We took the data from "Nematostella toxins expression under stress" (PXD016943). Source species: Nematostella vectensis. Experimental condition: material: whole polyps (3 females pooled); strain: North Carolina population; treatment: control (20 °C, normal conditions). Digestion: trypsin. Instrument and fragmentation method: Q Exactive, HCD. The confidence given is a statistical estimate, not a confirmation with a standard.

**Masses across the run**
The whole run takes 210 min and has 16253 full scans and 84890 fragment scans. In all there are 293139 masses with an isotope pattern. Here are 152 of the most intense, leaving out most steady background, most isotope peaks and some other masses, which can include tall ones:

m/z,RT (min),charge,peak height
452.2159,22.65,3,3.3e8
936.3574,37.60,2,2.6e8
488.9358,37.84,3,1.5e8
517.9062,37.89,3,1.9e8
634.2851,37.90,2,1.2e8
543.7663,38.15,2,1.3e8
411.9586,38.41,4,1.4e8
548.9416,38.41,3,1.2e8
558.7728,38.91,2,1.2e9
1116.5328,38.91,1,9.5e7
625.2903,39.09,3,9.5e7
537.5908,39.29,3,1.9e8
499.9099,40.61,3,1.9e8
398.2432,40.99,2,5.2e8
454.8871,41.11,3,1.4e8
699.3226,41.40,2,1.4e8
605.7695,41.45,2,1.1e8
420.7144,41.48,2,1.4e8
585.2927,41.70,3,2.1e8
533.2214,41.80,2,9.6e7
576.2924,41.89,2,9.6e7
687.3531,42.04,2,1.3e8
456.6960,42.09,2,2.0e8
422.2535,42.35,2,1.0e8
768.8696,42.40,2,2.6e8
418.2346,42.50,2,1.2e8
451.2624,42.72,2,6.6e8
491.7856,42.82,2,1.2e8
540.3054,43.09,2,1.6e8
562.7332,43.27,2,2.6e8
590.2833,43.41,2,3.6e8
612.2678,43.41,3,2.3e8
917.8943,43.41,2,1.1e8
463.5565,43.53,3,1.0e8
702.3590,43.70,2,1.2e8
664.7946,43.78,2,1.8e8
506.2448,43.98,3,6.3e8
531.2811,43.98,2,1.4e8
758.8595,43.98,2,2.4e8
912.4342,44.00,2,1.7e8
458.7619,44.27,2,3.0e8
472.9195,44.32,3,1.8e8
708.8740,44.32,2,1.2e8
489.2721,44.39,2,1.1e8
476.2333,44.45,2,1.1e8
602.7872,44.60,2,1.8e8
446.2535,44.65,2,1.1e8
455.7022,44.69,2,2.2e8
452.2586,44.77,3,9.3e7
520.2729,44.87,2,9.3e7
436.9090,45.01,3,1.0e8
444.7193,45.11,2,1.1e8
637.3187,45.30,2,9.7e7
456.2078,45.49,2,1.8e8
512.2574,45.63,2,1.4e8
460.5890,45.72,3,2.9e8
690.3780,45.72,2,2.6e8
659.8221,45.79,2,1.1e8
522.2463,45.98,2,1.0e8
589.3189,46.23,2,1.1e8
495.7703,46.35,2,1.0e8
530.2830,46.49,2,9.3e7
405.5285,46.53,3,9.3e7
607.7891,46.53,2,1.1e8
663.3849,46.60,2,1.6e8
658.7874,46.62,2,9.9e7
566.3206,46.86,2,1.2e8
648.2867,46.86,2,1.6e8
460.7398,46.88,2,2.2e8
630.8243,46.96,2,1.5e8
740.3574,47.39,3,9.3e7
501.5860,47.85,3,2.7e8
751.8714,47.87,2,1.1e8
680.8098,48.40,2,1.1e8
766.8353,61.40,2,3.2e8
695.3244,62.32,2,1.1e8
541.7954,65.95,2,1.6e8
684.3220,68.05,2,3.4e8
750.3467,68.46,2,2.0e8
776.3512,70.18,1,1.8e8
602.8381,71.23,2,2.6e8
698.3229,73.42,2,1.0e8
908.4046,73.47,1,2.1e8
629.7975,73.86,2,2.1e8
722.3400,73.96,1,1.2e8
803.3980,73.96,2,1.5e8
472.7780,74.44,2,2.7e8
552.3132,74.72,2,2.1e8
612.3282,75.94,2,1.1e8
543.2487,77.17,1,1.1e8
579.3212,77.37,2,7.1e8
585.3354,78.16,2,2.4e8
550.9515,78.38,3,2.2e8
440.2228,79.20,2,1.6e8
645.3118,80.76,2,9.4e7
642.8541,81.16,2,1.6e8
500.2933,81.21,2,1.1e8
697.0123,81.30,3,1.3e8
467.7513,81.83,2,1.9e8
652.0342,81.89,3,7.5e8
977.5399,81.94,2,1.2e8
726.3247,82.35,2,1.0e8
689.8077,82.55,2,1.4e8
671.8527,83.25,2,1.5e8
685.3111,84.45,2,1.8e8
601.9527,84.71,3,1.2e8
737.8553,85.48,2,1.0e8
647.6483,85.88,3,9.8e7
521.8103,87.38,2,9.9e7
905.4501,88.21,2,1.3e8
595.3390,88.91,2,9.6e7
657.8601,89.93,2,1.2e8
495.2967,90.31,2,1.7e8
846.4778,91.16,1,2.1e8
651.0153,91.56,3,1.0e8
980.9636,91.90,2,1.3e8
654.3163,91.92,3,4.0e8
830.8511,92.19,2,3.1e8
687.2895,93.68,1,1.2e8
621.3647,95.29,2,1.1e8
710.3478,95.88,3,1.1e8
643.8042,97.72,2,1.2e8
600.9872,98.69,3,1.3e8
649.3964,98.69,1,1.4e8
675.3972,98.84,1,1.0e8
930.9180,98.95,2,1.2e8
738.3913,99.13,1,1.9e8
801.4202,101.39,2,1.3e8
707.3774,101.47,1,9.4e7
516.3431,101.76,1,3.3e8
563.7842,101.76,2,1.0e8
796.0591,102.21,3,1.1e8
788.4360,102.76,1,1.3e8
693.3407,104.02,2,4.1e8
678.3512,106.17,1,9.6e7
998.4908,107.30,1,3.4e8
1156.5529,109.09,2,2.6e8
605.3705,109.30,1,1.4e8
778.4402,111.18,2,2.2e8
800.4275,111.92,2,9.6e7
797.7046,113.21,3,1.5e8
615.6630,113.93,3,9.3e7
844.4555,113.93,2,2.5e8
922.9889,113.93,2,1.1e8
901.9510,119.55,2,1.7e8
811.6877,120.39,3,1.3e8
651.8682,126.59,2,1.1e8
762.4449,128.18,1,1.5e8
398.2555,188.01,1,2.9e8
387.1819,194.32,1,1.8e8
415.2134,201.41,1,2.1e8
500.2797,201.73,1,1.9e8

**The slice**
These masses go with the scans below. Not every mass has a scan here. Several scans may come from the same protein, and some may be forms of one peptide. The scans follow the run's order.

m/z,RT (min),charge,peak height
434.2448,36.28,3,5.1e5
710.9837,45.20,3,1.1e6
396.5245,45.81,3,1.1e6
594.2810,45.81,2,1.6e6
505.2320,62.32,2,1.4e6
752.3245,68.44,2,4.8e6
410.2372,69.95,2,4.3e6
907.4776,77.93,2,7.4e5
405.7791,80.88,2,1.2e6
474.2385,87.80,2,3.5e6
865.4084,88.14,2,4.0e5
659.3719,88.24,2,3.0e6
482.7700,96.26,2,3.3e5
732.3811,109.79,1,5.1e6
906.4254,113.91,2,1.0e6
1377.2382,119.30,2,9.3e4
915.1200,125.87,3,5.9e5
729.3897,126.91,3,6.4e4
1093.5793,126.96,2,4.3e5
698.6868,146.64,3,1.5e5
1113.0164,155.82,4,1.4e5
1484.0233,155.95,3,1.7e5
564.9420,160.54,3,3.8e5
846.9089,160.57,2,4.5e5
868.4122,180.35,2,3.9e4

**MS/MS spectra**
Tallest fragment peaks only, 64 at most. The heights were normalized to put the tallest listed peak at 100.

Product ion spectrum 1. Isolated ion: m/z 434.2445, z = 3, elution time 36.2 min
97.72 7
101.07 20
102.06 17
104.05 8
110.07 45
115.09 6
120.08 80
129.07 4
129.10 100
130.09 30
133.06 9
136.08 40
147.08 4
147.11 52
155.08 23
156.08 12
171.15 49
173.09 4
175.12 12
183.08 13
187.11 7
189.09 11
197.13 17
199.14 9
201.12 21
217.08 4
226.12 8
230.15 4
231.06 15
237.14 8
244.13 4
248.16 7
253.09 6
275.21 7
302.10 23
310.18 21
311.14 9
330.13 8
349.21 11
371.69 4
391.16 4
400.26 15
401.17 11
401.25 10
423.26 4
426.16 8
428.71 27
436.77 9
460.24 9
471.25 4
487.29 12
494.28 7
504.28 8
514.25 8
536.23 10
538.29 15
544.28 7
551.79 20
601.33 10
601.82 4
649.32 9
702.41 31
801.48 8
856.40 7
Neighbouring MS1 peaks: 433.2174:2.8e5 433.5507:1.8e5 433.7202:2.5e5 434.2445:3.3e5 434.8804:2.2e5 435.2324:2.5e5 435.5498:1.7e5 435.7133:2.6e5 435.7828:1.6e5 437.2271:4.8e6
Match: VVDDAVSKSPGVK, 0.99
Annotation:
97.72 7 ?
101.07 20 ?
102.06 17 ?
104.05 8 ?
110.07 45 ?
115.09 6 ?
120.08 80 ?
129.07 4 ?
129.10 100 y1-H2O
130.09 30 y1-NH3
133.06 9 ?
136.08 40 ?
147.08 4 ?
147.11 52 y1
155.08 23 ?
156.08 12 ?
171.15 49 a2
173.09 4 ?
175.12 12 ?
183.08 13 ?
187.11 7 ?
189.09 11 ?
197.13 17 ?
199.14 9 b2
201.12 21 ?
217.08 4 ?
226.12 8 ?
230.15 4 ?
231.06 15 ?
237.14 8 ?
244.13 4 ?
248.16 7 ?
253.09 6 ?
275.21 7 ?
302.10 23 int(DDA)
310.18 21 ?
311.14 9 ?
330.13 8 int(VDD)
349.21 11 ?
371.69 4 ?
391.16 4 ?
400.26 15 y4
401.17 11 int(VDDA)
401.25 10 ?
423.26 4 ?
426.16 8 ?
428.71 27 ?
436.77 9 y9²⁺
460.24 9 ?
471.25 4 ?
487.29 12 y5
494.28 7 y10²⁺
504.28 8 ?
514.25 8 ?
536.23 10 ?
538.29 15 ?
544.28 7 ?
551.79 20 y11²⁺
601.33 10 y12²⁺
601.82 4 ?
649.32 9 ?
702.41 31 y7
801.48 8 y8
856.40 7 ?

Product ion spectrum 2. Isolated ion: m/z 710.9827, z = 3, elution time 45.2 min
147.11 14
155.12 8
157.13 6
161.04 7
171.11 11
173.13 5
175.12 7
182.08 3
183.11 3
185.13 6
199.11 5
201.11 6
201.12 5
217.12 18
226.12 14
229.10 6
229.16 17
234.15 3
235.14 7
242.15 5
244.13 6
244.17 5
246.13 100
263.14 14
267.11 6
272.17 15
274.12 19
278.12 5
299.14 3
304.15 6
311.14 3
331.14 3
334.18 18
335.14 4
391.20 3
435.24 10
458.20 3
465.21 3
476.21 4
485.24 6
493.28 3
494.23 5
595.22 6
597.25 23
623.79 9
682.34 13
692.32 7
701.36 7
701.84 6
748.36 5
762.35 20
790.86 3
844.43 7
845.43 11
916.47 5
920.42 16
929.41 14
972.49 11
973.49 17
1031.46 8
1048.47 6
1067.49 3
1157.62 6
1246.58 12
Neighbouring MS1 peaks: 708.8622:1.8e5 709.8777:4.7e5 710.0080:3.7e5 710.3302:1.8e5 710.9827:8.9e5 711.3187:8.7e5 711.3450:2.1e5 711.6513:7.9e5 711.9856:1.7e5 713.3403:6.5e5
Match: C(cam)IGGYYGNPTQGTPDDC(cam)KK, 0.75; alternatively another sequence or form, 0.25
Annotation:
147.11 14 y1
155.12 8 ?
157.13 6 ?
161.04 7 ?
171.11 11 ?
173.13 5 ?
175.12 7 ?
182.08 3 ?
183.11 3 ?
185.13 6 ?
199.11 5 ?
201.11 6 ?
201.12 5 ?
217.12 18 ?
226.12 14 ?
229.10 6 ?
229.16 17 ?
234.15 3 ?
235.14 7 ?
242.15 5 ?
244.13 6 ?
244.17 5 ?
246.13 100 a2
263.14 14 ?
267.11 6 ?
272.17 15 ?
274.12 19 b2
278.12 5 int(GGY)
299.14 3 ?
304.15 6 ?
311.14 3 ?
331.14 3 b3
334.18 18 ?
335.14 4 int(YGN)
391.20 3 ?
435.24 10 y3
458.20 3 ?
465.21 3 ?
476.21 4 ?
485.24 6 int(PTQGT)
493.28 3 ?
494.23 5 ?
595.22 6 ?
597.25 23 ?
623.79 9 y11²⁺
682.34 13 ?
692.32 7 ?
701.36 7 ?
701.84 6 ?
748.36 5 ?
762.35 20 y6
790.86 3 y14²⁺
844.43 7 ?
845.43 11 ?
916.47 5 ?
920.42 16 y8
929.41 14 y17²⁺
972.49 11 ?
973.49 17 ?
1031.46 8 y9-NH3
1048.47 6 y9
1067.49 3 ?
1157.62 6 ?
1246.58 12 y11

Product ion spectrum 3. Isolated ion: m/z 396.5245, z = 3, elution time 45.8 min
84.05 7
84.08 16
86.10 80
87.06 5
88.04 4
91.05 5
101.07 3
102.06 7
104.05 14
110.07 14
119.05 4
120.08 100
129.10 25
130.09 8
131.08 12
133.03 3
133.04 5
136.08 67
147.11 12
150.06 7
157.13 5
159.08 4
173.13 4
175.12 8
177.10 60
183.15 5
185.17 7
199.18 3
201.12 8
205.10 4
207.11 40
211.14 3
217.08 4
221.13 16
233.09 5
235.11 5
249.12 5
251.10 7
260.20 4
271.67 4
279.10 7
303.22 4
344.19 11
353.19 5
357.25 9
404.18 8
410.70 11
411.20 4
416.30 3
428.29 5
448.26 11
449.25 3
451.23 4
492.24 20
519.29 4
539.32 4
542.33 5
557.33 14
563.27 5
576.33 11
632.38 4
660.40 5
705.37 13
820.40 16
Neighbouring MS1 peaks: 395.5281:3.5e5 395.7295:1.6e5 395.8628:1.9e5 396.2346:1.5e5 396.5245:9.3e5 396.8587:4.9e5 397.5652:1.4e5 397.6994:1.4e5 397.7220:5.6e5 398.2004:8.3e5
Match: GFYDEC(cam)LRK, 0.99
Annotation:
84.05 7 immonium E-H2O
84.08 16 immonium K-NH3
86.10 80 immonium L/I
87.06 5 ?
88.04 4 immonium D
91.05 5 ?
101.07 3 ?
102.06 7 immonium E
104.05 14 ?
110.07 14 ?
119.05 4 ?
120.08 100 immonium F
129.10 25 y1-H2O
130.09 8 y1-NH3
131.08 12 ?
133.03 3 ?
133.04 5 immonium C(cam)
136.08 67 immonium Y
147.11 12 y1
150.06 7 ?
157.13 5 ?
159.08 4 ?
173.13 4 ?
175.12 8 ?
177.10 60 a2
183.15 5 ?
185.17 7 ?
199.18 3 ?
201.12 8 ?
205.10 4 b2
207.11 40 ?
211.14 3 ?
217.08 4 ?
221.13 16 ?
233.09 5 ?
235.11 5 ?
249.12 5 ?
251.10 7 int(YD-CO)
260.20 4 ?
271.67 4 ?
279.10 7 int(YD)
303.22 4 y2
344.19 11 y5-H2O²⁺
353.19 5 y5²⁺
357.25 9 ?
404.18 8 ?
410.70 11 y6²⁺
411.20 4 ?
416.30 3 y3
428.29 5 ?
448.26 11 ?
449.25 3 ?
451.23 4 ?
492.24 20 y7²⁺
519.29 4 ?
539.32 4 ?
542.33 5 ?
557.33 14 ?
563.27 5 ?
576.33 11 y4
632.38 4 ?
660.40 5 ?
705.37 13 y5
820.40 16 y6

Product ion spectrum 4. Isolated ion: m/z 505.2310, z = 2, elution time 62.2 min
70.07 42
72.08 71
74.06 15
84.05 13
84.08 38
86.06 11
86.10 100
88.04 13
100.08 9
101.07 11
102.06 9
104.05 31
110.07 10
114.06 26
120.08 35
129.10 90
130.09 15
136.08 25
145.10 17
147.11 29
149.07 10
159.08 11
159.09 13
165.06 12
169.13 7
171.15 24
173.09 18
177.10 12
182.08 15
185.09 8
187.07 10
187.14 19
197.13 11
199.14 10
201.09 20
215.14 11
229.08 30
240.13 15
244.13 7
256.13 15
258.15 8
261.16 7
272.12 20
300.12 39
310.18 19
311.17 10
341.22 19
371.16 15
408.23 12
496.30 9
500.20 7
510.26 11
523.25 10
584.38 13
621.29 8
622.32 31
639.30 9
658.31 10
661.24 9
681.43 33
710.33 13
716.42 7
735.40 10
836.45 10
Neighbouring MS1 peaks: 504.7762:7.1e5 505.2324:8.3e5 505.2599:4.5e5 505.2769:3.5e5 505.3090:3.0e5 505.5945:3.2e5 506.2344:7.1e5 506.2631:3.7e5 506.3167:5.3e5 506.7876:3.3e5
Match: SPDAEYEAK, 0.98
Annotation:
70.07 42 immonium P
72.08 71 ?
74.06 15 ?
84.05 13 immonium E-H2O
84.08 38 immonium K-NH3
86.06 11 ?
86.10 100 ?
88.04 13 immonium D
100.08 9 ?
101.07 11 ?
102.06 9 immonium E
104.05 31 ?
110.07 10 ?
114.06 26 ?
120.08 35 ?
129.10 90 y1-H2O
130.09 15 y1-NH3
136.08 25 immonium Y
145.10 17 ?
147.11 29 y1
149.07 10 ?
159.08 11 ?
159.09 13 ?
165.06 12 ?
169.13 7 ?
171.15 24 ?
173.09 18 ?
177.10 12 ?
182.08 15 ?
185.09 8 b2
187.07 10 ?
187.14 19 ?
197.13 11 ?
199.14 10 ?
201.09 20 ?
215.14 11 ?
229.08 30 ?
240.13 15 ?
244.13 7 ?
256.13 15 ?
258.15 8 ?
261.16 7 ?
272.12 20 a3
300.12 39 b3
310.18 19 ?
311.17 10 ?
341.22 19 ?
371.16 15 b4
408.23 12 ?
496.30 9 ?
500.20 7 b5
510.26 11 y4
523.25 10 ?
584.38 13 ?
621.29 8 y5-H2O
622.32 31 ?
639.30 9 y5
658.31 10 ?
661.24 9 ?
681.43 33 ?
710.33 13 y6
716.42 7 ?
735.40 10 ?
836.45 10 ?

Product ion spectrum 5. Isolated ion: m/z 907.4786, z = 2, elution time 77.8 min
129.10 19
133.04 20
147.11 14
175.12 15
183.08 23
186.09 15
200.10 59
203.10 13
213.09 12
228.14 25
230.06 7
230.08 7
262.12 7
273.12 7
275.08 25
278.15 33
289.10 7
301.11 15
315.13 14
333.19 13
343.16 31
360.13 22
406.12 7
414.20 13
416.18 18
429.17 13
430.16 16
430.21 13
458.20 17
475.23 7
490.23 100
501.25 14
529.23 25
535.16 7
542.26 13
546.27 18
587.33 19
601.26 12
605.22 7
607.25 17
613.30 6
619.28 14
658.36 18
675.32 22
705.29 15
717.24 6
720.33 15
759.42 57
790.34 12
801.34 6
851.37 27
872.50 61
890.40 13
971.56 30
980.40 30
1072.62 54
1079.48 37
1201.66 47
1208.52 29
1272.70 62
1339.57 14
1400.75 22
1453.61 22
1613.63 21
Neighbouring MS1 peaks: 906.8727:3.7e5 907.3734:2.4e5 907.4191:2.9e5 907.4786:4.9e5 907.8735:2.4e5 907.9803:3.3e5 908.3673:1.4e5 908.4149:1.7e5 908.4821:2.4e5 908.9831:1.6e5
Match: INDAQAETVITANQAVR, 0.99
Annotation:
129.10 19 ?
133.04 20 ?
147.11 14 ?
175.12 15 y1
183.08 23 ?
186.09 15 ?
200.10 59 ?
203.10 13 ?
213.09 12 ?
228.14 25 b2
230.06 7 ?
230.08 7 ?
262.12 7 ?
273.12 7 ?
275.08 25 ?
278.15 33 ?
289.10 7 ?
301.11 15 int(NDA)
315.13 14 int(DAQ)
333.19 13 ?
343.16 31 b3
360.13 22 ?
406.12 7 ?
414.20 13 b4
416.18 18 ?
429.17 13 int(NDAQ)
430.16 16 ?
430.21 13 ?
458.20 17 ?
475.23 7 ?
490.23 100 ?
501.25 14 ?
529.23 25 ?
535.16 7 ?
542.26 13 b5
546.27 18 ?
587.33 19 y5
601.26 12 ?
605.22 7 ?
607.25 17 ?
613.30 6 b6
619.28 14 ?
658.36 18 y6
675.32 22 ?
705.29 15 ?
717.24 6 ?
720.33 15 ?
759.42 57 y7
790.34 12 ?
801.34 6 ?
851.37 27 ?
872.50 61 y8
890.40 13 ?
971.56 30 y9
980.40 30 ?
1072.62 54 y10
1079.48 37 ?
1201.66 47 y11
1208.52 29 ?
1272.70 62 y12
1339.57 14 ?
1400.75 22 y13
1453.61 22 ?
1613.63 21 ?
Likely also present: AQC(cam)NMEVEMTEPDMK (2+), giving 147.11 is y1, 200.10 is b2, 278.15 is y2, 360.13 is b3, 490.23 is y4, 605.22 is b5, 619.28 is y5, 720.33 is y6, 851.37 is y7, 980.40 is y8, 1079.48 is y9, 1208.52 is y10, 1453.61 is y12, 1613.63 is y13

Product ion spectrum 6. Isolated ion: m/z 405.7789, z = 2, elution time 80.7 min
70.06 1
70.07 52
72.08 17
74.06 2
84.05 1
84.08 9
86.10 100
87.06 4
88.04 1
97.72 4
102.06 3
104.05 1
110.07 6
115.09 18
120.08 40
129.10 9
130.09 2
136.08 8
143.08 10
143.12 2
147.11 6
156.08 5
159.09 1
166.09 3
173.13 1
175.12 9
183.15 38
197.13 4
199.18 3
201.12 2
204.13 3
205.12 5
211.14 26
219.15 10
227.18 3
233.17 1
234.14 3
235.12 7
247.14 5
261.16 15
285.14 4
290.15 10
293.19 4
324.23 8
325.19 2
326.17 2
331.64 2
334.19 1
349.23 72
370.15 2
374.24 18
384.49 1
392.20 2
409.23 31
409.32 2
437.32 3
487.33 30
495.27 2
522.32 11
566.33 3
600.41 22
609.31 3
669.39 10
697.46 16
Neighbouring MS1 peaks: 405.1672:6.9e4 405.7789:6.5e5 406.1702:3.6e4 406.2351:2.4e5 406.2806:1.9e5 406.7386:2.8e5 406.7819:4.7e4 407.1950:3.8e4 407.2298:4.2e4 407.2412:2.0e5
Match: LPIILGGK, 0.99
Annotation:
70.06 1 ?
70.07 52 immonium P
72.08 17 ?
74.06 2 ?
84.05 1 ?
84.08 9 immonium K-NH3
86.10 100 immonium L/I
87.06 4 ?
88.04 1 ?
97.72 4 ?
102.06 3 ?
104.05 1 ?
110.07 6 ?
115.09 18 ?
120.08 40 ?
129.10 9 y1-H2O
130.09 2 y1-NH3
136.08 8 ?
143.08 10 ?
143.12 2 ?
147.11 6 y1
156.08 5 ?
159.09 1 ?
166.09 3 ?
173.13 1 ?
175.12 9 ?
183.15 38 a2
197.13 4 ?
199.18 3 int(II-CO)
201.12 2 ?
204.13 3 y2
205.12 5 ?
211.14 26 b2
219.15 10 ?
227.18 3 int(II)
233.17 1 ?
234.14 3 ?
235.12 7 ?
247.14 5 ?
261.16 15 y3
285.14 4 ?
290.15 10 ?
293.19 4 ?
324.23 8 b3
325.19 2 ?
326.17 2 ?
331.64 2 ?
334.19 1 ?
349.23 72 y7²⁺
370.15 2 ?
374.24 18 y4
384.49 1 ?
392.20 2 ?
409.23 31 ?
409.32 2 a4
437.32 3 b4
487.33 30 y5
495.27 2 ?
522.32 11 ?
566.33 3 ?
600.41 22 y6
609.31 3 ?
669.39 10 ?
697.46 16 y7

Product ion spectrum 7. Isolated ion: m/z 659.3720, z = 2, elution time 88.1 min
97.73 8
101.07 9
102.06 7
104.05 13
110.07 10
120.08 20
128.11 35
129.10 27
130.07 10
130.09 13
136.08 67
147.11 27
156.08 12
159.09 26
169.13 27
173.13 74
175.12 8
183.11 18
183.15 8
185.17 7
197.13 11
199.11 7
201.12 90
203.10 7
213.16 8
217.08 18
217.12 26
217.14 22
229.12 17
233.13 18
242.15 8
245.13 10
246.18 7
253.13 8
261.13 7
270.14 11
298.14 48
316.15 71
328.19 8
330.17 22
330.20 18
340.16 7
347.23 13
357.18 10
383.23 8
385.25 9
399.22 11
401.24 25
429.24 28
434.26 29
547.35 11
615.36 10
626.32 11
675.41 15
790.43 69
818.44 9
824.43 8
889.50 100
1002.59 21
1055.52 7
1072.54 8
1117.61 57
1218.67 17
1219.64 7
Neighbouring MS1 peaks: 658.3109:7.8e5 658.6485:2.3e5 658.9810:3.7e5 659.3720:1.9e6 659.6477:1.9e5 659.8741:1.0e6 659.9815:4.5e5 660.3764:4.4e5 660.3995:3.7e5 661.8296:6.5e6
Match: VTDIVDQISTVK, 0.99
Annotation:
97.73 8 ?
101.07 9 immonium Q
102.06 7 ?
104.05 13 ?
110.07 10 ?
120.08 20 ?
128.11 35 ?
129.10 27 y1-H2O
130.07 10 ?
130.09 13 y1-NH3
136.08 67 ?
147.11 27 y1
156.08 12 ?
159.09 26 ?
169.13 27 ?
173.13 74 a2
175.12 8 ?
183.11 18 b2-H2O
183.15 8 ?
185.17 7 int(IV-CO)
197.13 11 ?
199.11 7 ?
201.12 90 b2
203.10 7 ?
213.16 8 int(IV)
217.08 18 int(TD)
217.12 26 ?
217.14 22 ?
229.12 17 int(DI)
233.13 18 ?
242.15 8 int(QI)
245.13 10 ?
246.18 7 y2
253.13 8 ?
261.13 7 ?
270.14 11 ?
298.14 48 b3-H2O
316.15 71 b3
328.19 8 int(DIV)
330.17 22 int(TDI)
330.20 18 y3-NH3
340.16 7 ?
347.23 13 y3
357.18 10 int(DQI)
383.23 8 ?
385.25 9 ?
399.22 11 ?
401.24 25 a4
429.24 28 b4
434.26 29 y4
547.35 11 y5
615.36 10 ?
626.32 11 ?
675.41 15 y6
790.43 69 y7
818.44 9 ?
824.43 8 ?
889.50 100 y8
1002.59 21 y9
1055.52 7 b10-NH3
1072.54 8 ?
1117.61 57 y10
1218.67 17 y11
1219.64 7 ?

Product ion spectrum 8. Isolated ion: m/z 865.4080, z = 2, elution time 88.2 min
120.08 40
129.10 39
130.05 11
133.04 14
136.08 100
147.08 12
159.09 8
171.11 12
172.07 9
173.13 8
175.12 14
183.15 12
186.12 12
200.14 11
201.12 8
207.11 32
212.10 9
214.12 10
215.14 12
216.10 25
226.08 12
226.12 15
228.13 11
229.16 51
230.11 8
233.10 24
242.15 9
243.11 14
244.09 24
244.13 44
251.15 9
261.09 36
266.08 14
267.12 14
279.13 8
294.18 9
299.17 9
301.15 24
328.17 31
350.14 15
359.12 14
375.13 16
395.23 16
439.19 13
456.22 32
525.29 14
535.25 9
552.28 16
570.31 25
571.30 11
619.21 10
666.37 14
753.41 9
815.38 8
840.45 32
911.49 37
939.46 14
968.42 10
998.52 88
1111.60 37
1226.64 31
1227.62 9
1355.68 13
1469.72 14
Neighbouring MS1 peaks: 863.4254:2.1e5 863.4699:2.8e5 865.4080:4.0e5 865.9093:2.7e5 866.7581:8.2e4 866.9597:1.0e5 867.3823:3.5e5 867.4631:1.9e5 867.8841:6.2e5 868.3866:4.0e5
Match: MENEDLSASSSALTFK, 0.99
Annotation:
120.08 40 immonium F
129.10 39 y1-H2O
130.05 11 ?
133.04 14 ?
136.08 100 ?
147.08 12 ?
159.09 8 ?
171.11 12 ?
172.07 9 ?
173.13 8 ?
175.12 14 ?
183.15 12 ?
186.12 12 ?
200.14 11 ?
201.12 8 ?
207.11 32 ?
212.10 9 ?
214.12 10 ?
215.14 12 ?
216.10 25 ?
226.08 12 ?
226.12 15 ?
228.13 11 ?
229.16 51 ?
230.11 8 ?
233.10 24 a2
242.15 9 ?
243.11 14 ?
244.09 24 ?
244.13 44 ?
251.15 9 ?
261.09 36 b2
266.08 14 ?
267.12 14 ?
279.13 8 ?
294.18 9 y2
299.17 9 ?
301.15 24 ?
328.17 31 ?
350.14 15 ?
359.12 14 int(NED)
375.13 16 b3
395.23 16 y3
439.19 13 ?
456.22 32 ?
525.29 14 ?
535.25 9 ?
552.28 16 ?
570.31 25 ?
571.30 11 ?
619.21 10 b5
666.37 14 ?
753.41 9 y7
815.38 8 ?
840.45 32 y8
911.49 37 y9
939.46 14 ?
968.42 10 ?
998.52 88 y10
1111.60 37 y11
1226.64 31 y12
1227.62 9 ?
1355.68 13 y13
1469.72 14 y14

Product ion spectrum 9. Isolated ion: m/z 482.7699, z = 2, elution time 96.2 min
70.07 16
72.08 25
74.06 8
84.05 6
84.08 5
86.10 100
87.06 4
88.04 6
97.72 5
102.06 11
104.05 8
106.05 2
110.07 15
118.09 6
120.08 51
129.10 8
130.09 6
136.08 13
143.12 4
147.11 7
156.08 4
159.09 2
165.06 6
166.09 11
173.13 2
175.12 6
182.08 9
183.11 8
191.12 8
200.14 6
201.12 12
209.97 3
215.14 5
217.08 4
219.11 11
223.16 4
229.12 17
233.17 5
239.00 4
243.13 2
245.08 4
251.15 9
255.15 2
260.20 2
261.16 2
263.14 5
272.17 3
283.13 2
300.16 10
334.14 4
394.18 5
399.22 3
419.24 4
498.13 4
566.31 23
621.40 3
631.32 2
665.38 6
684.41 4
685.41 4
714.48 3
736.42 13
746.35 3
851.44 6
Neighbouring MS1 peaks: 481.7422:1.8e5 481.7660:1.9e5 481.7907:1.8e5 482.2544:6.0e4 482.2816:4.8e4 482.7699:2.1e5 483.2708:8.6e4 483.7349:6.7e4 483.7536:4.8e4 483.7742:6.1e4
Match: LDAVFFPR, 0.99
Annotation:
70.07 16 immonium P
72.08 25 immonium V
74.06 8 ?
84.05 6 ?
84.08 5 ?
86.10 100 immonium L/I
87.06 4 ?
88.04 6 immonium D
97.72 5 ?
102.06 11 ?
104.05 8 ?
106.05 2 ?
110.07 15 ?
118.09 6 ?
120.08 51 immonium F
129.10 8 ?
130.09 6 ?
136.08 13 ?
143.12 4 ?
147.11 7 ?
156.08 4 ?
159.09 2 ?
165.06 6 ?
166.09 11 ?
173.13 2 ?
175.12 6 y1
182.08 9 ?
183.11 8 ?
191.12 8 ?
200.14 6 ?
201.12 12 a2
209.97 3 ?
215.14 5 ?
217.08 4 ?
219.11 11 ?
223.16 4 ?
229.12 17 b2
233.17 5 ?
239.00 4 ?
243.13 2 ?
245.08 4 ?
251.15 9 ?
255.15 2 y2-NH3
260.20 2 ?
261.16 2 ?
263.14 5 ?
272.17 3 y2
283.13 2 ?
300.16 10 b3
334.14 4 ?
394.18 5 ?
399.22 3 b4
419.24 4 y3
498.13 4 ?
566.31 23 y4
621.40 3 ?
631.32 2 ?
665.38 6 y5
684.41 4 ?
685.41 4 ?
714.48 3 ?
736.42 13 y6
746.35 3 ?
851.44 6 y7

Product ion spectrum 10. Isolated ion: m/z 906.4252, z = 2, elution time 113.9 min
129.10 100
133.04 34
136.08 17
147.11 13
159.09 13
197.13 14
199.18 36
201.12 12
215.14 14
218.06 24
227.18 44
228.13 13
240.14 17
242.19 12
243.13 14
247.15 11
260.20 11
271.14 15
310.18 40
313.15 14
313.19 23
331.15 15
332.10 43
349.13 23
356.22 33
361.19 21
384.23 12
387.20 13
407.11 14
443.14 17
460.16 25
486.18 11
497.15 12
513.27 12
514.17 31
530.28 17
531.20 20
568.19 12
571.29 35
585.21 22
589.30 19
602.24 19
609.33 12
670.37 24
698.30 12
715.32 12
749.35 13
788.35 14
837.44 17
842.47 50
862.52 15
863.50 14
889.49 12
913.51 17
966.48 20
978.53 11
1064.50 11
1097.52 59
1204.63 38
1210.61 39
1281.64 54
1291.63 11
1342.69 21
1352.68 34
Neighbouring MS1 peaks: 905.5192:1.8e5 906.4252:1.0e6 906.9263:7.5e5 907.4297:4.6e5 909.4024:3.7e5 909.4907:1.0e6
Match: C(cam)GNQAAIMELDDALKY, 0.99
Annotation:
129.10 100 ?
133.04 34 a1
136.08 17 immonium Y
147.11 13 ?
159.09 13 ?
197.13 14 ?
199.18 36 ?
201.12 12 ?
215.14 14 ?
218.06 24 b2
227.18 44 ?
228.13 13 ?
240.14 17 ?
242.19 12 ?
243.13 14 ?
247.15 11 ?
260.20 11 ?
271.14 15 int(QAA)
310.18 40 y2
313.15 14 ?
313.19 23 ?
331.15 15 ?
332.10 43 b3
349.13 23 ?
356.22 33 ?
361.19 21 ?
384.23 12 int(QAAI)
387.20 13 ?
407.11 14 ?
443.14 17 b4-NH3
460.16 25 b4
486.18 11 ?
497.15 12 ?
513.27 12 ?
514.17 31 b5-NH3
530.28 17 ?
531.20 20 b5
568.19 12 ?
571.29 35 ?
585.21 22 b6-NH3
589.30 19 ?
602.24 19 b6
609.33 12 y5
670.37 24 ?
698.30 12 b7-NH3
715.32 12 b7
749.35 13 ?
788.35 14 ?
837.44 17 y7
842.47 50 ?
862.52 15 ?
863.50 14 ?
889.49 12 ?
913.51 17 ?
966.48 20 y8
978.53 11 ?
1064.50 11 ?
1097.52 59 y9
1204.63 38 ?
1210.61 39 y10
1281.64 54 y11
1291.63 11 ?
1342.69 21 ?
1352.68 34 y12

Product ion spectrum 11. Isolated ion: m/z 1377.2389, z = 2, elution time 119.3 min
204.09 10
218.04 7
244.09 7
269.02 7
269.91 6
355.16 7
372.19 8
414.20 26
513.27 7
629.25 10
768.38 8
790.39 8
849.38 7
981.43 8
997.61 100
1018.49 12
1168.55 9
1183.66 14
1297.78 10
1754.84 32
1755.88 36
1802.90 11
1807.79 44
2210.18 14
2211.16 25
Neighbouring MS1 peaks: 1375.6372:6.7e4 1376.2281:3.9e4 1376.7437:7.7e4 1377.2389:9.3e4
Match: VAQDKPDELGDVSTLADPSVVEVIVR at M+2, 0.60; alternatively another sequence or form, 0.40
Annotation:
204.09 10 ?
218.04 7 ?
244.09 7 int(QD)
269.02 7 ?
269.91 6 ?
355.16 7 ?
372.19 8 int(QDK)
414.20 26 b4
513.27 7 ?
629.25 10 ?
768.38 8 ?
790.39 8 ?
849.38 7 ?
981.43 8 ?
997.61 100 y9
1018.49 12 ?
1168.55 9 b11
1183.66 14 y11
1297.78 10 ?
1754.84 32 b17
1755.88 36 ?
1802.90 11 ?
1807.79 44 ?
2210.18 14 y21
2211.16 25 ?

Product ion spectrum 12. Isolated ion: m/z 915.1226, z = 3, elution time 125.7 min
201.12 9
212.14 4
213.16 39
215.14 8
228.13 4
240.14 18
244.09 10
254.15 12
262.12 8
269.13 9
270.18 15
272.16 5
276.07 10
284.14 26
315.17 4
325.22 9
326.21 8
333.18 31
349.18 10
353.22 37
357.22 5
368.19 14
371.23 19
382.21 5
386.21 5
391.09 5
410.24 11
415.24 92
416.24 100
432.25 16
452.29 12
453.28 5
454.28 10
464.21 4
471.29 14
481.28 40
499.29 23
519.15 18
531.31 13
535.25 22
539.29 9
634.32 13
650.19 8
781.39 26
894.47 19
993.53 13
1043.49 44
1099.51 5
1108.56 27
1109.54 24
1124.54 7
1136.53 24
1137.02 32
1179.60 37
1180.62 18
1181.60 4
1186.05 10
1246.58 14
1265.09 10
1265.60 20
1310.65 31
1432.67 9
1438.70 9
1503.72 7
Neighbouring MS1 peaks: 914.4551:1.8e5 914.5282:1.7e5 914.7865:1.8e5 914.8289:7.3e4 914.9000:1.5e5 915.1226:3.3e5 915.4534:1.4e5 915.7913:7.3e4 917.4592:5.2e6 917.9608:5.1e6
Match: VLGTVGEPINEEAWHWYNDVVGEK at M+2, 0.99
Annotation:
201.12 9 ?
212.14 4 ?
213.16 39 b2
215.14 8 ?
228.13 4 ?
240.14 18 ?
244.09 10 ?
254.15 12 int(LGT-H2O)
262.12 8 ?
269.13 9 ?
270.18 15 b3
272.16 5 int(LGT)
276.07 10 ?
284.14 26 ?
315.17 4 y3-H2O
325.22 9 ?
326.21 8 ?
333.18 31 y3
349.18 10 ?
353.22 37 b4-H2O
357.22 5 ?
368.19 14 ?
371.23 19 b4
382.21 5 ?
386.21 5 ?
391.09 5 ?
410.24 11 ?
415.24 92 ?
416.24 100 ?
432.25 16 y4
452.29 12 b5-H2O
453.28 5 ?
454.28 10 ?
464.21 4 ?
471.29 14 ?
481.28 40 ?
499.29 23 ?
519.15 18 ?
531.31 13 y5
535.25 22 ?
539.29 9 ?
634.32 13 ?
650.19 8 ?
781.39 26 ?
894.47 19 ?
993.53 13 ?
1043.49 44 y17²⁺
1099.51 5 y18-NH3²⁺
1108.56 27 ?
1109.54 24 y9
1124.54 7 ?
1136.53 24 y19²⁺
1137.02 32 ?
1179.60 37 ?
1180.62 18 ?
1181.60 4 ?
1186.05 10 y20²⁺
1246.58 14 y10
1265.09 10 y22²⁺
1265.60 20 y22²⁺ isotope
1310.65 31 ?
1432.67 9 y11
1438.70 9 ?
1503.72 7 y12

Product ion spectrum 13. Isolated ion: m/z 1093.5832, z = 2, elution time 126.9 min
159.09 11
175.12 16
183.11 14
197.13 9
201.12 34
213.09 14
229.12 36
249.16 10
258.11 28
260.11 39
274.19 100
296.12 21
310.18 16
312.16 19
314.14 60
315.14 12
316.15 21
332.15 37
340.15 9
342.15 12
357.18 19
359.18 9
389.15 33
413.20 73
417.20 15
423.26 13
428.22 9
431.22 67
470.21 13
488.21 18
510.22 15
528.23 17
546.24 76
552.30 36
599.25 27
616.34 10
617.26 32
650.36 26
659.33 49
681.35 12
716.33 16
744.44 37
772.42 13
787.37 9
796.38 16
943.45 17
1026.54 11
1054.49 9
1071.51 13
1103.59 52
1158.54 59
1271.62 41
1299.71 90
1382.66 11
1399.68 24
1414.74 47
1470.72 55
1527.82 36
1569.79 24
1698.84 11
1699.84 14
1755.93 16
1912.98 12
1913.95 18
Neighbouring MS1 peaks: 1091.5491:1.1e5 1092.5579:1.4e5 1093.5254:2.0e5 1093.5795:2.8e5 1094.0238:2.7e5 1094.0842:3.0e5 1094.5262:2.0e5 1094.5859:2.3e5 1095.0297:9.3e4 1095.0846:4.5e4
Match: (ac)-STTVDIIDPVPFDKGIGDVR, 0.99
Annotation:
159.09 11 ?
175.12 16 y1
183.11 14 int(TV-H2O)
197.13 9 int(PV)
201.12 34 int(TV)
213.09 14 b2-H2O
229.12 36 ?
249.16 10 ?
258.11 28 ?
260.11 39 ?
274.19 100 y2
296.12 21 ?
310.18 16 ?
312.16 19 int(DPV)
314.14 60 b3-H2O
315.14 12 ?
316.15 21 int(TVD)
332.15 37 b3
340.15 9 ?
342.15 12 ?
357.18 19 ?
359.18 9 ?
389.15 33 ?
413.20 73 b4-H2O
417.20 15 int(TTVD)
423.26 13 ?
428.22 9 ?
431.22 67 b4
470.21 13 ?
488.21 18 ?
510.22 15 ?
528.23 17 b5-H2O
546.24 76 b5
552.30 36 y10²⁺
599.25 27 ?
616.34 10 y6
617.26 32 ?
650.36 26 y12²⁺
659.33 49 b6
681.35 12 ?
716.33 16 ?
744.44 37 y7
772.42 13 b7
787.37 9 ?
796.38 16 ?
943.45 17 ?
1026.54 11 ?
1054.49 9 ?
1071.51 13 ?
1103.59 52 y10
1158.54 59 ?
1271.62 41 ?
1299.71 90 y12
1382.66 11 ?
1399.68 24 ?
1414.74 47 y13
1470.72 55 ?
1527.82 36 y14
1569.79 24 ?
1698.84 11 ?
1699.84 14 ?
1755.93 16 y16
1912.98 12 ?
1913.95 18 ?
Likely also present: EVMQEVAQLSQFDEELYK (2+), giving 229.12 is b2, 310.18 is y2, 423.26 is y3, 617.26 is b5, 681.35 is y5, 716.33 is b6, 787.37 is b7, 796.38 is y6, 943.45 is y7, 1071.51 is y8, 1158.54 is y9, 1271.62 is y10, 1399.68 is y11, 1470.72 is y12, 1569.79 is y13, 1698.84 is y14

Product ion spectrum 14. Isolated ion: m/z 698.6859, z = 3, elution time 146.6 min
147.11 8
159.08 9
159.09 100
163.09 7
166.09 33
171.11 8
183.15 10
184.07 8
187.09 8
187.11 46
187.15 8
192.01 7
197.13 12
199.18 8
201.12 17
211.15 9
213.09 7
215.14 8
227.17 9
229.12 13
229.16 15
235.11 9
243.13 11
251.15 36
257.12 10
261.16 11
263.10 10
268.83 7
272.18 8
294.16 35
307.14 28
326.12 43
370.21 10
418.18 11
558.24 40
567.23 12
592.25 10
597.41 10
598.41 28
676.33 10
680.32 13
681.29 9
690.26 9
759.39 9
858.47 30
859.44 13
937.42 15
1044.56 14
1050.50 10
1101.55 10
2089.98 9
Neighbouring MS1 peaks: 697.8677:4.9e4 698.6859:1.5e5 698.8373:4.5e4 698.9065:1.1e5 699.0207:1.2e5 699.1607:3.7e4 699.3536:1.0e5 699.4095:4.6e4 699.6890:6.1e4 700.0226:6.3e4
Match: TTAKDLEVWIEQLMEC(cam)K, 0.99
Annotation:
147.11 8 y1
159.08 9 ?
159.09 100 immonium W
163.09 7 ?
166.09 33 ?
171.11 8 ?
183.15 10 ?
184.07 8 ?
187.09 8 ?
187.11 46 ?
187.15 8 ?
192.01 7 ?
197.13 12 ?
199.18 8 ?
201.12 17 ?
211.15 9 ?
213.09 7 ?
215.14 8 ?
227.17 9 ?
229.12 13 ?
229.16 15 ?
235.11 9 ?
243.13 11 ?
251.15 36 ?
257.12 10 ?
261.16 11 ?
263.10 10 ?
268.83 7 ?
272.18 8 ?
294.16 35 ?
307.14 28 y2
326.12 43 ?
370.21 10 ?
418.18 11 y3-H2O
558.24 40 ?
567.23 12 y4
592.25 10 ?
597.41 10 ?
598.41 28 ?
676.33 10 ?
680.32 13 y5
681.29 9 ?
690.26 9 ?
759.39 9 b7
858.47 30 b8
859.44 13 ?
937.42 15 y7
1044.56 14 ?
1050.50 10 y8
1101.55 10 ?
2089.98 9 ?

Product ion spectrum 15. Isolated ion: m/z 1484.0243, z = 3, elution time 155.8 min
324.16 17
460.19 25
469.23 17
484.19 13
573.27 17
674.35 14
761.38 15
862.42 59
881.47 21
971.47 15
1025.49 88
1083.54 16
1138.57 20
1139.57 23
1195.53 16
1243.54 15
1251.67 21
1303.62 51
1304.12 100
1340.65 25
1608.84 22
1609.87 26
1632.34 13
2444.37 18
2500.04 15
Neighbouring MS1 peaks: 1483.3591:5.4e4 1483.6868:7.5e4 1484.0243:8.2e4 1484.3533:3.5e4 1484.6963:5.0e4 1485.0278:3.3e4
Match: LDIPLEEAMAEQPDEC(cam)PPEPMDSEDPLFLLYTSGSTGQPK at M+3, 0.90
Annotation:
324.16 17 int(PPE)
460.19 25 int(MAEQ)
469.23 17 int(PLEE)
484.19 13 ?
573.27 17 ?
674.35 14 y7
761.38 15 y8
862.42 59 y9
881.47 21 b8
971.47 15 ?
1025.49 88 y10
1083.54 16 b10
1138.57 20 y11
1139.57 23 y11 isotope
1195.53 16 ?
1243.54 15 ?
1251.67 21 y12
1303.62 51 y24²⁺
1304.12 100 y24²⁺ isotope
1340.65 25 b12
1608.84 22 y15
1609.87 26 ?
1632.34 13 ?
2444.37 18 ?
2500.04 15 ?

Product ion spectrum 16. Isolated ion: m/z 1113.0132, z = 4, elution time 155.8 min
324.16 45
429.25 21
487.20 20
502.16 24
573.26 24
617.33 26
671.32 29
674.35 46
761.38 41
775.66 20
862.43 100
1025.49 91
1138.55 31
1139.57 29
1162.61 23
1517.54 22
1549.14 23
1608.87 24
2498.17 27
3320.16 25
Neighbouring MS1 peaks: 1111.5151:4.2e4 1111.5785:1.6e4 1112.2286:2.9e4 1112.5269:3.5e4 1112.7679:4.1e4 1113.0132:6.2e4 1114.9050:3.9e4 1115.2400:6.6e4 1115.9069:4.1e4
Match: LDIPLEEAMAEQ(deam)PDEC(cam)PPEPMDSEDPLFLLYTSGSTGQPK at M+1, 0.50; alternatively LDIPLEEAMAEQPDEC(cam)PPEPMDSEDPLFLLYTSGSTGQPK at M+2, 0.10; alternatively another sequence or form, 0.40
A deamidated peptide is hard to tell from a heavier isotope of the unmodified one.
Annotation for the leading candidate:
324.16 45 int(PPE)
429.25 21 y4
487.20 20 ?
502.16 24 int(PDEC(cam))
573.26 24 ?
617.33 26 y6
671.32 29 ?
674.35 46 y7
761.38 41 y8
775.66 20 ?
862.43 100 y9
1025.49 91 y10
1138.55 31 y11
1139.57 29 ?
1162.61 23 ?
1517.54 22 ?
1549.14 23 ?
1608.87 24 y15
2498.17 27 ?
3320.16 25 ?

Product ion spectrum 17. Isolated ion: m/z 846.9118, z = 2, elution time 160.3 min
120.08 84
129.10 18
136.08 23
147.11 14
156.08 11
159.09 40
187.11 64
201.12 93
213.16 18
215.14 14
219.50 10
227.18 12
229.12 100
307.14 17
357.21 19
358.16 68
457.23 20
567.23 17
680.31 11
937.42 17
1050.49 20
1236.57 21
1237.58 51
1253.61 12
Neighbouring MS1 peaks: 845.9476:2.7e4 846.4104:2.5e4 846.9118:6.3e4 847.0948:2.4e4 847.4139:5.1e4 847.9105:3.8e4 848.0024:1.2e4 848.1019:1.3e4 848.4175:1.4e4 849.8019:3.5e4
Compared with scan 14, this peptide measures about 401.23 Da lighter. Shared peaks include that scan's y1, y2, y4, y5, y7 and y8. Shifted by that mass: scan 14's b7 to 358.16 (b3 here), b8 to 457.23 (b4 here).
Match: DLEVWIEQLMEC(cam)K, 0.99
Annotation:
120.08 84 ?
129.10 18 y1-H2O
136.08 23 ?
147.11 14 y1
156.08 11 ?
159.09 40 immonium W
187.11 64 ?
201.12 93 a2
213.16 18 ?
215.14 14 ?
219.50 10 ?
227.18 12 ?
229.12 100 b2
307.14 17 y2
357.21 19 ?
358.16 68 b3
457.23 20 b4
567.23 17 y4
680.31 11 y5
937.42 17 y7
1050.49 20 y8
1236.57 21 ?
1237.58 51 ?
1253.61 12 ?

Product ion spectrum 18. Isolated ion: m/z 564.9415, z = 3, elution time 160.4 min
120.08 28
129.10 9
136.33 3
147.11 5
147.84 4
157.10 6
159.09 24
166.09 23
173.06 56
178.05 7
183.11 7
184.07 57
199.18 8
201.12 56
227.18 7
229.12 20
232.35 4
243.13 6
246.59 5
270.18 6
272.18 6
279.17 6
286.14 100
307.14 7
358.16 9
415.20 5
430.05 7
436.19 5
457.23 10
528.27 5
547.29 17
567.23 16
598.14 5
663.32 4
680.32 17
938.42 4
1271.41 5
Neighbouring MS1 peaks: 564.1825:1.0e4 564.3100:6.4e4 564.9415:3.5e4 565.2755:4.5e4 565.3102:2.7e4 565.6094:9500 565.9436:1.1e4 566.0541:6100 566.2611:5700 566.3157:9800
The same neutral mass as scan 17, in a different charge state and at about the same time. The peaks in common include scan 17's b2, b3, b4, y1, y2, y4 and y5.
Match: DLEVWIEQLMEC(cam)K, 0.99
Annotation:
120.08 28 ?
129.10 9 y1-H2O
136.33 3 ?
147.11 5 y1
147.84 4 ?
157.10 6 ?
159.09 24 immonium W
166.09 23 ?
173.06 56 ?
178.05 7 ?
183.11 7 ?
184.07 57 ?
199.18 8 ?
201.12 56 a2
227.18 7 ?
229.12 20 b2
232.35 4 ?
243.13 6 ?
246.59 5 ?
270.18 6 ?
272.18 6 ?
279.17 6 ?
286.14 100 ?
307.14 7 y2
358.16 9 b3
415.20 5 int(EVW)
430.05 7 ?
436.19 5 y3
457.23 10 b4
528.27 5 ?
547.29 17 ?
567.23 16 y4
598.14 5 ?
663.32 4 ?
680.32 17 y5
938.42 4 ?
1271.41 5 ?

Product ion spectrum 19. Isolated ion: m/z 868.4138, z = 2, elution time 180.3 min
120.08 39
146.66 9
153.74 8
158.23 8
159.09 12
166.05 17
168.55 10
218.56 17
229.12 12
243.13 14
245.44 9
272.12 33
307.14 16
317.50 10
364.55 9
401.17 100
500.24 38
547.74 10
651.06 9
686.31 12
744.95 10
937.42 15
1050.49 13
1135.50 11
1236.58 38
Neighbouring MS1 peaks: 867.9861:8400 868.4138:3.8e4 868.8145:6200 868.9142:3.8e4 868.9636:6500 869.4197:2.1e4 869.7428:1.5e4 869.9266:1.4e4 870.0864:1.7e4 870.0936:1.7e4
Relative to scan 17, this peptide measures about 43.00 Da heavier. Recurring here: that scan's y2, y7 and y8. Moved by the same mass: scan 17's b2 to 272.12, b3 to 401.17, b4 to 500.24.
Match: (carb)-DLEVWIEQLMEC(cam)K, 0.90
Annotation:
120.08 39 ?
146.66 9 ?
153.74 8 ?
158.23 8 ?
159.09 12 immonium W
166.05 17 ?
168.55 10 ?
218.56 17 ?
229.12 12 int(EV)
243.13 14 int(LE)
245.44 9 ?
272.12 33 b2
307.14 16 y2
317.50 10 ?
364.55 9 ?
401.17 100 b3
500.24 38 b4
547.74 10 ?
651.06 9 ?
686.31 12 b5
744.95 10 ?
937.42 15 y7
1050.49 13 y8
1135.50 11 ?
1236.58 38 y9

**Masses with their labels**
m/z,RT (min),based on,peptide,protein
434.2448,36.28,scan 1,VVDDAVSKSPGVK,Acetyl-coenzyme A synthetase (A7SAZ3)
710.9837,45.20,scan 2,C(cam)IGGYYGNPTQGTPDDC(cam)KK (uncertain),-
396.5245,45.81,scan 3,GFYDEC(cam)LRK,Serine/threonine-protein phosphatase (A7T2Q5)
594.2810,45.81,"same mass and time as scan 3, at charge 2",GFYDEC(cam)LRK,Serine/threonine-protein phosphatase (A7T2Q5)
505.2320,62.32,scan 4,SPDAEYEAK,"Presequence protease, mitochondrial (A7RPA0)"
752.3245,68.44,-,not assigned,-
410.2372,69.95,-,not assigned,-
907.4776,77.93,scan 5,INDAQAETVITANQAVR,Acetyl-coenzyme A synthetase (A7SAZ3)
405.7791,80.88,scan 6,LPIILGGK,Coactosin-like protein (A7RMX1)
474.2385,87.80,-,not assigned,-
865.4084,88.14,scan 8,MENEDLSASSSALTFK,"Presequence protease, mitochondrial (A7RPA0)"
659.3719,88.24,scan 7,VTDIVDQISTVK,Coactosin-like protein (A7RMX1)
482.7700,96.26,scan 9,LDAVFFPR,"Presequence protease, mitochondrial (A7RPA0)"
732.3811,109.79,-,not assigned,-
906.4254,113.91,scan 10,C(cam)GNQAAIMELDDALKY,Serine/threonine-protein phosphatase (A7T2Q5)
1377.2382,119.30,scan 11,VAQDKPDELGDVSTLADPSVVEVIVR at M+2 (uncertain),"Acetyl-coenzyme A synthetase (A7SAZ3), if the peptide is right"
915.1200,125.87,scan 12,VLGTVGEPINEEAWHWYNDVVGEK at M+2,Acetyl-coenzyme A synthetase (A7SAZ3)
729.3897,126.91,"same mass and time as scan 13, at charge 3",(ac)-STTVDIIDPVPFDKGIGDVR,Coactosin-like protein (A7RMX1)
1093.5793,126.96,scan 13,(ac)-STTVDIIDPVPFDKGIGDVR,Coactosin-like protein (A7RMX1)
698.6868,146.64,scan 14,TTAKDLEVWIEQLMEC(cam)K,Serine/threonine-protein phosphatase (A7T2Q5)
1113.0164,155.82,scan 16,LDIPLEEAMAEQ(deam)PDEC(cam)PPEPMDSEDPLFLLYTSGSTGQPK at M+1 (uncertain),"Acetyl-coenzyme A synthetase (A7SAZ3), if the peptide is right"
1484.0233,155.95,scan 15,LDIPLEEAMAEQPDEC(cam)PPEPMDSEDPLFLLYTSGSTGQPK at M+3,Acetyl-coenzyme A synthetase (A7SAZ3)
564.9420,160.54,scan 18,DLEVWIEQLMEC(cam)K,Serine/threonine-protein phosphatase (A7T2Q5)
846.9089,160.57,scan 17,DLEVWIEQLMEC(cam)K,Serine/threonine-protein phosphatase (A7T2Q5)
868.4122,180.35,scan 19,(carb)-DLEVWIEQLMEC(cam)K,Serine/threonine-protein phosphatase (A7T2Q5)

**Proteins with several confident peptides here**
- Scans 1, 5, 12 and 15: 4 peptides of Acetyl-coenzyme A synthetase (NEMVEDRAFT_v1g187737, A7SAZ3). These scans cover residues 118-134, 144-156, 173-212 and 322-345 of its 601 residues. Scans 11 and 16 may belong here too.
- Scans 3, 10, 14, 17, 18 and 19: 4 peptides of Serine/threonine-protein phosphatase (NEMVEDRAFT_v1g195622, A7T2Q5). These scans cover residues 6-22, 129-137 and 270-285 of its 310 residues.
- Scans 4, 8 and 9: 3 peptides of Presequence protease, mitochondrial (NEMVEDRAFT_v1g88690, A7RPA0). These scans cover residues 126-133, 146-161 and 467-475 of its 1001 residues.
- Scans 6, 7 and 13: 3 peptides of Coactosin-like protein (NEMVEDRAFT_v1g199483, A7RMX1). These scans cover residues 2-21, 218-225 and 249-260 of its 304 residues.